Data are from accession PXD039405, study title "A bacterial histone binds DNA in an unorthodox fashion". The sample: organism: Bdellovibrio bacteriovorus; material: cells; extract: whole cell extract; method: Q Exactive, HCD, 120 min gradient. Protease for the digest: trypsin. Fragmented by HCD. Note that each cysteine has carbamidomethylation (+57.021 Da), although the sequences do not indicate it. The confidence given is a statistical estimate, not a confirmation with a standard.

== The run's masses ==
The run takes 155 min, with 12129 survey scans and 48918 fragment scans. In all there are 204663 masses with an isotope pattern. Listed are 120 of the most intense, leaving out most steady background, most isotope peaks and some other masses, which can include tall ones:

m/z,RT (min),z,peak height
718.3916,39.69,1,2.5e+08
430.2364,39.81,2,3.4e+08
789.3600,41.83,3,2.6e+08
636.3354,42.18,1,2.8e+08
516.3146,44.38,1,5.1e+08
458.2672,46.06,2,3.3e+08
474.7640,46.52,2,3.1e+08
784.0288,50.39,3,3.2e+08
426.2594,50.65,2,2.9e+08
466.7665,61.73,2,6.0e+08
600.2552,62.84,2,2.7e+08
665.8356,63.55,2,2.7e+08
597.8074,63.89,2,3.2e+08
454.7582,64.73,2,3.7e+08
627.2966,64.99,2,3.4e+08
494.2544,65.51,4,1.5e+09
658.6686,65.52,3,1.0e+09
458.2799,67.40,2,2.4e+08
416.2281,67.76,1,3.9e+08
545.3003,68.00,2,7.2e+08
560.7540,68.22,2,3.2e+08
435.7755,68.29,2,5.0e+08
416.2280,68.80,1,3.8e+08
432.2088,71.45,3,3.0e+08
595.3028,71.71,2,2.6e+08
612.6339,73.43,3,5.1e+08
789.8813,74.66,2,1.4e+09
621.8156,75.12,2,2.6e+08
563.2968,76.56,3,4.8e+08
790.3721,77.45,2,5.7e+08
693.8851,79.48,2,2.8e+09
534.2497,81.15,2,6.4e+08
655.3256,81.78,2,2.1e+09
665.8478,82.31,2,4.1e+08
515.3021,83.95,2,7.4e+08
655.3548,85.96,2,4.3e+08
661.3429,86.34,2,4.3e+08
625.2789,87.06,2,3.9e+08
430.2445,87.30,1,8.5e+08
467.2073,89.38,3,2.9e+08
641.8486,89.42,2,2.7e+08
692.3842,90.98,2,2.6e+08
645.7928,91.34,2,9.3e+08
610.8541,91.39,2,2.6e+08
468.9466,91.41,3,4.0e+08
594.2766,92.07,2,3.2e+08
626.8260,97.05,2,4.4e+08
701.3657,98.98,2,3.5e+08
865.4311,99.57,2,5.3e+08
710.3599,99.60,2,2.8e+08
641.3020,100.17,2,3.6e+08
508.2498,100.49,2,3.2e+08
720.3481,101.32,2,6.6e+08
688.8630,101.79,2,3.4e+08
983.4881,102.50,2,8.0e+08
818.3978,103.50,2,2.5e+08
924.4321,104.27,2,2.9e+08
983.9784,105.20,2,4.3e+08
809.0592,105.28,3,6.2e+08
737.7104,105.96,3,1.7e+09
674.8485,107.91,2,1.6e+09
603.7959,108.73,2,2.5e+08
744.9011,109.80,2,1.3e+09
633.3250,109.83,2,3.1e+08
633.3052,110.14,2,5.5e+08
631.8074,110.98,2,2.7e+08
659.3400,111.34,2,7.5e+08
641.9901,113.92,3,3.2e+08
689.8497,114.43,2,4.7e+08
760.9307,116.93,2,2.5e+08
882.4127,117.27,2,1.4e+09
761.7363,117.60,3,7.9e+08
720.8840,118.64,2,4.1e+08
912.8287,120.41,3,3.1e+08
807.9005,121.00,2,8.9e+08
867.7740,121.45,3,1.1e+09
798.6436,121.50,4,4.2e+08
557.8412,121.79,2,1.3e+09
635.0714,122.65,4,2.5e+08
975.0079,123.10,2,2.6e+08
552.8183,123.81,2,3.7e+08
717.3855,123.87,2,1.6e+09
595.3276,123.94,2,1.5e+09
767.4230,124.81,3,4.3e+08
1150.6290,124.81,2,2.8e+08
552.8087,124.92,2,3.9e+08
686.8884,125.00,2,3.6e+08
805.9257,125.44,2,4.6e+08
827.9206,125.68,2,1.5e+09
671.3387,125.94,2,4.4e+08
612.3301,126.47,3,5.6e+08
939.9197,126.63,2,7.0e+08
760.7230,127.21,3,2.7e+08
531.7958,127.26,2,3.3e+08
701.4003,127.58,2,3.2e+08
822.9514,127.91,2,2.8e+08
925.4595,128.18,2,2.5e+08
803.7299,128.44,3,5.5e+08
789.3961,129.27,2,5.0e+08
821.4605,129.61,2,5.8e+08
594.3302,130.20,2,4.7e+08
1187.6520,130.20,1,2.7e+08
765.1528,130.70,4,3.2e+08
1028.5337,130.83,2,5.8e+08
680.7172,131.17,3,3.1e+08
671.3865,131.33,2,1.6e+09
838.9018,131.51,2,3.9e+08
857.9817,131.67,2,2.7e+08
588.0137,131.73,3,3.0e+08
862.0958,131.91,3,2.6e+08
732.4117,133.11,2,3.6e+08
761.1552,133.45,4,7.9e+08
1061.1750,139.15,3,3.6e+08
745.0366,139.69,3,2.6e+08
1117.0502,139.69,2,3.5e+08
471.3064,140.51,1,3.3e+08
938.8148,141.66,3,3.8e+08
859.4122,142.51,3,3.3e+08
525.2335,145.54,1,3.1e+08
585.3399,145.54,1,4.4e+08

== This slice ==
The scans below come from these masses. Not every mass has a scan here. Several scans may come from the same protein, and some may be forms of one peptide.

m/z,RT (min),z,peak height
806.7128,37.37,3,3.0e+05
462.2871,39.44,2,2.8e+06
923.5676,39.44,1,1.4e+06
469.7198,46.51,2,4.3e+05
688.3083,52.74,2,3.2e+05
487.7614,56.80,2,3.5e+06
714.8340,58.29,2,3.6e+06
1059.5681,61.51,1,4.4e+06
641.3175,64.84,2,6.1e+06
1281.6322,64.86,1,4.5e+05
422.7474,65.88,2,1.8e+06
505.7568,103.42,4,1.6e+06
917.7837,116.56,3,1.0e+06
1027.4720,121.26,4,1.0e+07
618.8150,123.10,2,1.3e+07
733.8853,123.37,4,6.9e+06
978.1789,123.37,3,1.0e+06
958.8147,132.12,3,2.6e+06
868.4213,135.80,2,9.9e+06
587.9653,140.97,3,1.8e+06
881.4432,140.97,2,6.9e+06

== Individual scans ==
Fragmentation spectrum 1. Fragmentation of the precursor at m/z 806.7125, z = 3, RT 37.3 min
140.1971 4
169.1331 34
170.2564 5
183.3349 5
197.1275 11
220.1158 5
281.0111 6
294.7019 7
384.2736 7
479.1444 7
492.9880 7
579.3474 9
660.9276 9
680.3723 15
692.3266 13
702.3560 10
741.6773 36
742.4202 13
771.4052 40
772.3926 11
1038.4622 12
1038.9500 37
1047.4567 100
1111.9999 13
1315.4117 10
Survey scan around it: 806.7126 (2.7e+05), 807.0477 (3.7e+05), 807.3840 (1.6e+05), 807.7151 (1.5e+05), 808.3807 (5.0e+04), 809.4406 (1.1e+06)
Fragment ions: none
Best match: unknown

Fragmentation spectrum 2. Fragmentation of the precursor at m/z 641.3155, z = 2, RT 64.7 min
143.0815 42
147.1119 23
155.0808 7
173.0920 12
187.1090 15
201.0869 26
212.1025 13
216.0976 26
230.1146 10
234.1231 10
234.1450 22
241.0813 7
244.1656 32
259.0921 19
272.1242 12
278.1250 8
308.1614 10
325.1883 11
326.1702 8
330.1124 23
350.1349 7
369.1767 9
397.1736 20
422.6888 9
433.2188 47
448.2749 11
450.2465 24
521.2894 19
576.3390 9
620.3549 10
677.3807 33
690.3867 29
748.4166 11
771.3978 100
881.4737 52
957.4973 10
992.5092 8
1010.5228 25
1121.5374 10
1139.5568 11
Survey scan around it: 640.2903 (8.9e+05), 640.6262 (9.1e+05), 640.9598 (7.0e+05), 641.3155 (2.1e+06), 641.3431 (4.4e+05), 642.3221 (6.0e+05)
Fragment ions: 147.1119 y1+ | 234.1450 y2+ | 448.2749 y4+ | 576.3390 y5+ | 677.3807 y6+ | 881.4737 y8+ | 1010.5228 y9+ | 1139.5568 y10+ | 143.0815 b2+ | 272.1242 b3+ | 992.5092 y9-H2O+ | 1121.5374 y10-H2O+
Best match: AAEEGFTQTISK
ID confidence: fairly confident
Close rivals: -

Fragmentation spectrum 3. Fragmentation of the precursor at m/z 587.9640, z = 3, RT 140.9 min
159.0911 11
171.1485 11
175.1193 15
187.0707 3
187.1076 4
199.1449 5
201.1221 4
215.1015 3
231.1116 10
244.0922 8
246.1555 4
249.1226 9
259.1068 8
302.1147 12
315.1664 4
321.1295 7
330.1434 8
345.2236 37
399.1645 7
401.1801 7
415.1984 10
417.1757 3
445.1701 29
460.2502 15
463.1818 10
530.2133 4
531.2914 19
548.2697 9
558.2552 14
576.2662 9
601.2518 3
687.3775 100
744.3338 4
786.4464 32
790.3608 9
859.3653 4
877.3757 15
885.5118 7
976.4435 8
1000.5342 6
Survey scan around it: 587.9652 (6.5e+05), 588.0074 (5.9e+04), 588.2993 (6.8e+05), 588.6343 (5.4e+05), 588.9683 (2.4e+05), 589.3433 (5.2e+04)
Fragment ions: 175.1193 y1+ | 246.1555 y2+ | 345.2236 y3+ | 460.2502 y4+ | 531.2914 y5+ | 687.3775 y7+ | 786.4464 y8+ | 885.5118 y9+ | 1000.5342 y10+ | 463.1818 b4+ | 576.2662 b5+ | 877.3757 b7+ | 976.4435 b8+ | 259.1068 b2-H2O+ | 330.1434 b3-H2O+ | 445.1701 b4-H2O+ | 558.2552 b5-H2O+ | 744.3338 b6-H2O+ | 859.3653 b7-H2O+ | 249.1226 a2+ | 548.2697 a5+ | 171.1485 int. VV-CO | 187.0707 int. AD | 187.1076 int. DV-CO | 199.1449 int. VV | 215.1015 int. DV | 244.0922 int. GAD | 302.1147 int. WD | 401.1801 int. WDV | 415.1984 int. DIW | 159.0911 W immonium
Best match: EFADIWDVVVGADVAR
ID confidence: confident
Close rivals: -

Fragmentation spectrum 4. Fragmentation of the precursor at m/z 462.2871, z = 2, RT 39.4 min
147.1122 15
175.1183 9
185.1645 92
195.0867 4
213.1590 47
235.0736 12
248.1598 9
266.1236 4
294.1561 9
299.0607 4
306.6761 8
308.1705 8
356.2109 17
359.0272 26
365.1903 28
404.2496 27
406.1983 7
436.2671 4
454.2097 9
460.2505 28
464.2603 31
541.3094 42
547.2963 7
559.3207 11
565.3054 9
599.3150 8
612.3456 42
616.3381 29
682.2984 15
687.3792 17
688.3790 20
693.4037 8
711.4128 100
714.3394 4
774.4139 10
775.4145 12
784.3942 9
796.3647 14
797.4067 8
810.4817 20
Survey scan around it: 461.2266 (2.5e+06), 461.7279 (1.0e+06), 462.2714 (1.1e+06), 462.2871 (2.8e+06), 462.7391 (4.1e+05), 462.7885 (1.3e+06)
Fragment ions: 147.1122 y1+ | 248.1598 y2+ | 404.2496 y4+ | 541.3094 y5+ | 612.3456 y6+ | 306.6761 y6++ | 711.4128 y7+ | 356.2109 y7++ | 810.4817 y8+ | 213.1590 b2+ | 693.4037 y7-H2O+ | 185.1645 a2+ | 195.0867 int. HG | 266.1236 int. AHG | 294.1561 int. HGV | 308.1705 int. VAH | 365.1903 int. VAHG
Best match: IVVAHGVTK
ID confidence: confident
Close rivals: -
Probable co-eluting peptide: M[Oxidation]SAGVGVER (2+, m/z 461.23): 175.1183 y1+ | 235.0736 b2+ | 460.2505 y4+ | 559.3207 y5+ | 616.3381 y6+ | 687.3792 y7+ | 774.4139 y8+

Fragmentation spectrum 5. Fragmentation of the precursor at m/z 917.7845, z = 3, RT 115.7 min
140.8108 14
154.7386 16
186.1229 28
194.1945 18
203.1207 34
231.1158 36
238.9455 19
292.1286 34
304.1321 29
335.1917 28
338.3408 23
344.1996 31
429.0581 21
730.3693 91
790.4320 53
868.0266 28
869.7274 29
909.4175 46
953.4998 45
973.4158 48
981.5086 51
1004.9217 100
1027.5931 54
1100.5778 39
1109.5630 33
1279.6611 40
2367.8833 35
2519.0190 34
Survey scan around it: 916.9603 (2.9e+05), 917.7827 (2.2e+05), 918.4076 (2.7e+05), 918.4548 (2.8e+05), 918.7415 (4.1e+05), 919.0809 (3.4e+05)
Fragment ions: none
Best match: unassigned

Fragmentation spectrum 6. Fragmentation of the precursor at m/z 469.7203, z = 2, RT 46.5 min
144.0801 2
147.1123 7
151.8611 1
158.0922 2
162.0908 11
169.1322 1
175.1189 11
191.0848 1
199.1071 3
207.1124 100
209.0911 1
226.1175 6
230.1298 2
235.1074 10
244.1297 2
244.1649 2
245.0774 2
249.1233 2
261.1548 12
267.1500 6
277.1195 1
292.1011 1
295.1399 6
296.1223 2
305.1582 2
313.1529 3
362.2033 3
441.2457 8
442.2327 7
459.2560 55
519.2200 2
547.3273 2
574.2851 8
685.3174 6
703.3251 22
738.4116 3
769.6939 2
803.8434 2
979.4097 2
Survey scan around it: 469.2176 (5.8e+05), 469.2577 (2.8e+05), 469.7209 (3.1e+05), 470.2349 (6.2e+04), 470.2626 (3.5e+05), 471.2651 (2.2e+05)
Fragment ions: 147.1123 y1+ | 261.1548 y2+ | 362.2033 y3+ | 459.2560 y4+ | 230.1298 y4++ | 574.2851 y5+ | 703.3251 y6+ | 235.1074 b2+ | 244.1297 y2-NH3+ | 441.2457 y4-H2O+ | 442.2327 y4-NH3+ | 685.3174 y6-H2O+ | 207.1124 a2+ | 199.1071 int. PT | 245.0774 int. ED | 249.1233 int. FE-CO | 277.1195 int. FE | 295.1399 int. PTN-H2O | 313.1529 int. PTN
Best match: SFEDPTNK via the M+1 peak
ID confidence: confident
Close rivals: -

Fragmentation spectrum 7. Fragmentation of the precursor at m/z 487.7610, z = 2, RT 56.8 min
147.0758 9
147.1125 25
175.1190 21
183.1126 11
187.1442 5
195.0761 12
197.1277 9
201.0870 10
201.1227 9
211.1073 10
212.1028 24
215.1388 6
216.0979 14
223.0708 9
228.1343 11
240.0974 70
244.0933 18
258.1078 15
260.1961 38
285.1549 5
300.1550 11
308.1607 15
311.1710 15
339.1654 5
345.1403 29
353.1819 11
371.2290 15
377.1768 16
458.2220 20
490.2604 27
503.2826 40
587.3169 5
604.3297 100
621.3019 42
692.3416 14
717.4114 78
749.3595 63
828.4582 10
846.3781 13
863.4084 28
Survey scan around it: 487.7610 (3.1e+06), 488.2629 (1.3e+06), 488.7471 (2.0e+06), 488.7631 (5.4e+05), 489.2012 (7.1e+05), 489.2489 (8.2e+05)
Fragment ions: 147.1125 y1+ | 260.1961 y2+ | 503.2826 y4+ | 604.3297 y5+ | 717.4114 y6+ | 258.1078 b2+ | 371.2290 y3-H2O+ | 240.0974 b2-H2O+ | 353.1819 b3-H2O+ | 187.1442 int. LT-CO | 197.1277 int. LT-H2O | 215.1388 int. LT | 216.0979 int. TN | 244.0933 int. NE | 345.1403 int. TNE | 458.2220 int. LTNE
Best match: EQLTNELK
ID confidence: confident
Close rivals: -
Probable co-eluting peptide: LNGAMISDR (2+, m/z 488.75): 175.1190 y1+ | 228.1343 b2+ | 285.1549 b3+ | 377.1768 y3+ | 490.2604 y4+ | 621.3019 y5+ | 692.3416 y6+ | 749.3595 y7+

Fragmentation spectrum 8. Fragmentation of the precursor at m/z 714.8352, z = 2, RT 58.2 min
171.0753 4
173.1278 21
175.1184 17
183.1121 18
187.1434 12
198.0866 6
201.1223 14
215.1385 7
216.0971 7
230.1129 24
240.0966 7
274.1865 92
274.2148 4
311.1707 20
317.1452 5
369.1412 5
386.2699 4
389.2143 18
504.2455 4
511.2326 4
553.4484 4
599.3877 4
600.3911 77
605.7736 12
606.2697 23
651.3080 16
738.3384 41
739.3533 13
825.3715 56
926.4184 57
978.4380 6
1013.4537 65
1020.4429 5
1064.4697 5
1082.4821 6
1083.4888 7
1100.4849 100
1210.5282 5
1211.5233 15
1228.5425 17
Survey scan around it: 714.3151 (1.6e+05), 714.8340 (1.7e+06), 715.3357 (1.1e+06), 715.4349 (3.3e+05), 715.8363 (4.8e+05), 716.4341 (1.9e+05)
Fragment ions: 175.1184 y1+ | 274.1865 y2+ | 389.2143 y3+ | 504.2455 y4+ | 651.3080 y5+ | 738.3384 y6+ | 825.3715 y7+ | 926.4184 y8+ | 1013.4537 y9+ | 1100.4849 y10+ | 1228.5425 y11+ | 201.1223 b2+ | 1082.4821 y10-H2O+ | 1210.5282 y11-H2O+ | 1211.5233 y11-NH3+ | 605.7736 y11-H2O++ | 183.1121 b2-H2O+ | 311.1707 b3-H2O+ | 173.1278 a2+ | 198.0866 int. QS-H2O | 216.0971 int. QS | 230.1129 int. TQ | 317.1452 int. TQS | 1083.4888 y10-H2O+ isotope
Best match: VTQSSTSSFDDVR
ID confidence: confident
Close rivals: -

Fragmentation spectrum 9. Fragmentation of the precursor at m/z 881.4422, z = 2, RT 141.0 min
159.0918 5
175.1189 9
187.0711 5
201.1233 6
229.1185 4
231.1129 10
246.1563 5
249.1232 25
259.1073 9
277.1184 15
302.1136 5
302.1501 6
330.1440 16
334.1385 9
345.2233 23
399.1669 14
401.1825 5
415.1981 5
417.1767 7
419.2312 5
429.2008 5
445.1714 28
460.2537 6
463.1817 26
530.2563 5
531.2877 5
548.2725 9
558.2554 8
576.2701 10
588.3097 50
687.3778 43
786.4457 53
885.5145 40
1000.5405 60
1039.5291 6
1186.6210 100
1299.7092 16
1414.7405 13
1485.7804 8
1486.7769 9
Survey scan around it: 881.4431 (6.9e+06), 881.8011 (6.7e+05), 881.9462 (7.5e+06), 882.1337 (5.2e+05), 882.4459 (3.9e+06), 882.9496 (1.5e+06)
Same neutral mass as scan 3, in a different charge state and at about the same time. Shared peaks include that scan's y2+, y3+, y4+, y5+, y7+, y8+, y9+ and y10+.
Fragment ions: 175.1189 y1+ | 246.1563 y2+ | 345.2233 y3+ | 460.2537 y4+ | 531.2877 y5+ | 588.3097 y6+ | 687.3778 y7+ | 786.4457 y8+ | 885.5145 y9+ | 1000.5405 y10+ | 1186.6210 y11+ | 1299.7092 y12+ | 1414.7405 y13+ | 1485.7804 y14+ | 277.1184 b2+ | 463.1817 b4+ | 576.2701 b5+ | 259.1073 b2-H2O+ | 330.1440 b3-H2O+ | 445.1714 b4-H2O+ | 558.2554 b5-H2O+ | 249.1232 a2+ | 548.2725 a5+ | 187.0711 int. AD | 201.1233 int. DI-CO | 229.1185 int. DI | 302.1136 int. WD | 334.1385 int. FAD | 401.1825 int. WDV | 415.1981 int. DIW | 159.0918 W immonium | 1486.7769 y14+ isotope
Best match: EFADIWDVVVGADVAR
ID confidence: confident
Close rivals: -

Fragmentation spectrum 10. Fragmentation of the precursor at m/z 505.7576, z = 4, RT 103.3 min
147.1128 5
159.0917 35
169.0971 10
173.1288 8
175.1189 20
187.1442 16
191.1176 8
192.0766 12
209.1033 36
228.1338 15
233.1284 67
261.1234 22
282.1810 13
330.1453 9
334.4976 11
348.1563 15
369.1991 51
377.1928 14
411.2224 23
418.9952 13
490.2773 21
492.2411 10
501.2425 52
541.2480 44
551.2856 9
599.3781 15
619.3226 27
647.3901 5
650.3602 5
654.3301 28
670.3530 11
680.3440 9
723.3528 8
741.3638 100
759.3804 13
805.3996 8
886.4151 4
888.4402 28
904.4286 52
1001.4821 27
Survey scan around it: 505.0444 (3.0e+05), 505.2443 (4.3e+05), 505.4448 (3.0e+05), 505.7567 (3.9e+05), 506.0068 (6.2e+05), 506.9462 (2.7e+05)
Fragment ions: 175.1189 y1+ | 369.1991 y3+ | 541.2480 y5+ | 654.3301 y6+ | 741.3638 y7+ | 904.4286 y8+ | 1001.4821 y9+ | 501.2425 y9++ | 334.4976 y9+++ | 209.1033 b2+ | 377.1928 b4+ | 490.2773 b5+ | 619.3226 b6+ | 805.3996 b7+ | 723.3528 y7-H2O+ | 886.4151 y8-H2O+ | 492.2411 y9-H2O++ | 888.4402 b8-H2O+ | 169.0971 int. PA | 233.1284 int. PY-CO | 261.1234 int. PY | 282.1810 int. PAI | 330.1453 int. PYS-H2O | 348.1563 int. PYS | 411.2224 int. PAIE | 159.0917 W immonium
Best match: AHPAIEWTIPYSLGDGHR
ID confidence: confident
Close rivals: -

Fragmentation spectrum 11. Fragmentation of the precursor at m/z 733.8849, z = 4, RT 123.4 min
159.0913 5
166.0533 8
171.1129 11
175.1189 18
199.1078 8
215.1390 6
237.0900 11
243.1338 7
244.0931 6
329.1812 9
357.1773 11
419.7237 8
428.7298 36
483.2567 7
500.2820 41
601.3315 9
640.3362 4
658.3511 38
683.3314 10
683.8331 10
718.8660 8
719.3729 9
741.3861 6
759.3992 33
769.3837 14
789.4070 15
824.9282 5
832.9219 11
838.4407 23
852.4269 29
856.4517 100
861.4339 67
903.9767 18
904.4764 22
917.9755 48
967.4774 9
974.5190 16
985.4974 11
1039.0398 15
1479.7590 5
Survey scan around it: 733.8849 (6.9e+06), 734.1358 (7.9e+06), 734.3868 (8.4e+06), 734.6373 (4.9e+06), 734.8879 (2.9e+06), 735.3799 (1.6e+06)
Fragment ions: 175.1189 y1+ | 500.2820 y4+ | 601.3315 y5+ | 658.3511 y6+ | 759.3992 y7+ | 856.4517 y8+ | 428.7298 y8++ | 985.4974 y9+ | 244.0931 b3+ | 357.1773 b4+ | 683.3314 b12++ | 789.4070 b14++ | 832.9219 b15++ | 861.4339 b16++ | 917.9755 b17++ | 974.5190 b18++ | 1039.0398 b19++ | 483.2567 y4-NH3+ | 640.3362 y6-H2O+ | 741.3861 y7-H2O+ | 838.4407 y8-H2O+ | 419.7237 y8-H2O++ | 967.4774 y9-H2O+ | 852.4269 b16-H2O++ | 329.1812 a4+ | 171.1129 int. GI | 199.1078 int. PT | 215.1390 int. LE-CO | 243.1338 int. LE | 683.8331 b12++ isotope
Best match: GEGILQHDDRPFVISGILEPTGTPLDR
ID confidence: confident
Close rivals: -

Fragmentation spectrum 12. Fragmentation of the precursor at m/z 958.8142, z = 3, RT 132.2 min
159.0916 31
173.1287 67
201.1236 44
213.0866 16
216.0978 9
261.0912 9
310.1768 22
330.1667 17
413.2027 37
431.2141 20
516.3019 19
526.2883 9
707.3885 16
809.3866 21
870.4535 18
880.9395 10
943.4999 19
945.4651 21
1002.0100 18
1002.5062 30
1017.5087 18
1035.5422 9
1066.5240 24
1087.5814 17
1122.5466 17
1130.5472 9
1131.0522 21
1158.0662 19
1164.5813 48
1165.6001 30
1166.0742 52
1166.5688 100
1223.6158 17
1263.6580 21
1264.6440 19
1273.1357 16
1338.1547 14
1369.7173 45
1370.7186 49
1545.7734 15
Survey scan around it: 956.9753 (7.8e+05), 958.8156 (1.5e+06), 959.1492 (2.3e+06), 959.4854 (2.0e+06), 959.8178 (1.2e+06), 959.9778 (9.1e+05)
Fragment ions: 310.1768 y2+ | 809.3866 y7+ | 1035.5422 y9+ | 880.9395 y15++ | 945.4651 y16++ | 1002.0100 y17++ | 1066.5240 y18++ | 1130.5472 y19++ | 1166.0742 y20++ | 1273.1357 y22++ | 201.1236 b2+ | 330.1667 b3+ | 431.2141 b4+ | 413.2027 b4-H2O+ | 526.2883 b5-H2O+ | 173.1287 a2+ | 159.0916 W immonium | 1002.5062 y17++ isotope | 1131.0522 y19++ isotope | 1166.5688 y20++ isotope
Best match: SLETIAQEIENRPWGDLLGQNEAYK
ID confidence: confident
Close rivals: -

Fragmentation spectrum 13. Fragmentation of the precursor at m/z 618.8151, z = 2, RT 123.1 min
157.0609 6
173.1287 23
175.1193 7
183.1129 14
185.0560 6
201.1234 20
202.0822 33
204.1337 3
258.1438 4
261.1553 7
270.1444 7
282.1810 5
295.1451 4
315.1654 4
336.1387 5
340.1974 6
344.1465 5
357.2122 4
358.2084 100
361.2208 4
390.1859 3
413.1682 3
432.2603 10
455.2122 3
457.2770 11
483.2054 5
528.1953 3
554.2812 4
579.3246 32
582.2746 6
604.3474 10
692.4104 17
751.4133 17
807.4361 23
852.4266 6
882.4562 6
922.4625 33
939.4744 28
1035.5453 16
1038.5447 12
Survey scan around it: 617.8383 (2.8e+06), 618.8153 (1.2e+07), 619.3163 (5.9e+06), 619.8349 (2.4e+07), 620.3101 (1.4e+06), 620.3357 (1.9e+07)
Fragment ions: 175.1193 y1+ | 361.2208 y3+ | 432.2603 y4+ | 579.3246 y5+ | 692.4104 y6+ | 807.4361 y7+ | 922.4625 y8+ | 1035.5453 y9+ | 202.0822 b2+ | 315.1654 b3+ | 185.0560 b2-NH3+ | 413.1682 b4-NH3+ | 528.1953 b5-NH3+ | 258.1438 int. ASV | 344.1465 int. LDD
Best match: SNLDDIFASVR
ID confidence: confident
Close rivals: -

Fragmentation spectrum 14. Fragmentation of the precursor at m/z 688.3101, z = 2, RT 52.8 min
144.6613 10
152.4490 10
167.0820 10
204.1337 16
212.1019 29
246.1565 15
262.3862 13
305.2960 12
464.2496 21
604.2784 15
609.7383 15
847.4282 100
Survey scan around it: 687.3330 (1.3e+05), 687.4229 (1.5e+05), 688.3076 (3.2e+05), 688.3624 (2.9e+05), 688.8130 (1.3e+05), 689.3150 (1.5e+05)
Fragment ions: 204.1337 y2+ | 464.2496 y4+ | 847.4282 y8+ | 212.1019 int. PN
Best match: SDDPNPANTPYGK
ID confidence: fairly confident
Close rivals: -

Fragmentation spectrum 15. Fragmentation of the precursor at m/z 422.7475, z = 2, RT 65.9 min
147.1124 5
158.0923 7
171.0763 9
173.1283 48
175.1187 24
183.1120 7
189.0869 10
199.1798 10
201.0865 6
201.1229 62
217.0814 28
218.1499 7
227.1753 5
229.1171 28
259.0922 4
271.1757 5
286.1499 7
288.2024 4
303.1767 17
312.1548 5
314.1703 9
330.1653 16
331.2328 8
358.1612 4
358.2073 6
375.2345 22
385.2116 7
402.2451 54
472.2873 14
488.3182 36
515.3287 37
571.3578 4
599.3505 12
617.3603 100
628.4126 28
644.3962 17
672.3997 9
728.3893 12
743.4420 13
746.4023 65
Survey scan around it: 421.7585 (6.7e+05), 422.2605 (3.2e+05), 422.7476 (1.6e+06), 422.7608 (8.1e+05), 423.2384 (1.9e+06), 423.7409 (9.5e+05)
Fragment ions: 175.1187 y1+ | 303.1767 y3+ | 402.2451 y4+ | 515.3287 y5+ | 628.4126 y6+ | 743.4420 y7+ | 217.0814 b2+ | 330.1653 b3+ | 158.0923 y1-NH3+ | 286.1499 y3-NH3+ | 312.1548 b3-H2O+ | 189.0869 a2+
Best match: TDLIVGAR
ID confidence: confident
Close rivals: -
Probable co-eluting peptide: VEELSLR (2+, m/z 423.24): 229.1171 b2+ | 288.2024 y2+ | 358.1612 b3+ | 375.2345 y3+ | 488.3182 y4+ | 617.3603 y5+ | 746.4023 y6+

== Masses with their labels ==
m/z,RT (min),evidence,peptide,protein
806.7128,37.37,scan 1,not assigned,-
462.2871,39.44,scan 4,IVVAHGVTK,"ABC-type antimicrobial peptide transporter, permease component (Q6MNW8)"
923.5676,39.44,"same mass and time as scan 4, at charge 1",IVVAHGVTK,"ABC-type antimicrobial peptide transporter, permease component (Q6MNW8)"
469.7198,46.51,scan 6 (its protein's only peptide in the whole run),SFEDPTNK via the M+1 peak,tilS (rests on one peptide)
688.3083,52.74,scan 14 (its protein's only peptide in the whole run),SDDPNPANTPYGK,Uncharacterized protein (Q6MKG4) (rests on one peptide)
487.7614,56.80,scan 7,EQLTNELK,"ABC-type antimicrobial peptide transporter, permease component (Q6MNW8)"
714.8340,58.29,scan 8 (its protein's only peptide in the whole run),VTQSSTSSFDDVR,Outer membrane protein beta-barrel domain-containing protein (Q6MMR4) (rests on one peptide)
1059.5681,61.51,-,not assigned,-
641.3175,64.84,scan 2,AAEEGFTQTISK,"ABC-type antimicrobial peptide transporter, permease component (Q6MNW8)"
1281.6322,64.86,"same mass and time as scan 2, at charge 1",AAEEGFTQTISK,"ABC-type antimicrobial peptide transporter, permease component (Q6MNW8)"
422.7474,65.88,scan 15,TDLIVGAR,"ABC-type antimicrobial peptide transporter, permease component (Q6MNW8)"
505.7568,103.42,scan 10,AHPAIEWTIPYSLGDGHR,"ABC-type antimicrobial peptide transporter, permease component (Q6MNW8)"
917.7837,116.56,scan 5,not assigned,-
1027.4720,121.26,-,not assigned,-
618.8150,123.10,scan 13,SNLDDIFASVR,csdB
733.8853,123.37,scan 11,GEGILQHDDRPFVISGILEPTGTPLDR,"ABC-type antimicrobial peptide transporter, permease component (Q6MNW8)"
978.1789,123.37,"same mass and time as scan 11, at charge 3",GEGILQHDDRPFVISGILEPTGTPLDR,"ABC-type antimicrobial peptide transporter, permease component (Q6MNW8)"
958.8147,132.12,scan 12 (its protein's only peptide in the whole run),SLETIAQEIENRPWGDLLGQNEAYK,tilS (rests on one peptide)
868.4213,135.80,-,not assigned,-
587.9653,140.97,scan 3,EFADIWDVVVGADVAR,"ABC-type antimicrobial peptide transporter, permease component (Q6MNW8)"
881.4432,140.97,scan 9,EFADIWDVVVGADVAR,"ABC-type antimicrobial peptide transporter, permease component (Q6MNW8)"

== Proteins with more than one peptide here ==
- Scans 2, 3, 4, 7, 9, 10, 11 and 15: 7 peptides of ABC-type antimicrobial peptide transporter, permease component (Bd1112, Q6MNW8). These scans cover residues 42-61, 92-109, 139-154, 164-199 and 230-237 of its 421 residues.
- Scans 6 and 12: 2 peptides of tRNA(Ile)-lysidine synthase (tilS, Q6MLS8). These scans cover residues 182-189 and 220-244 of its 316 residues.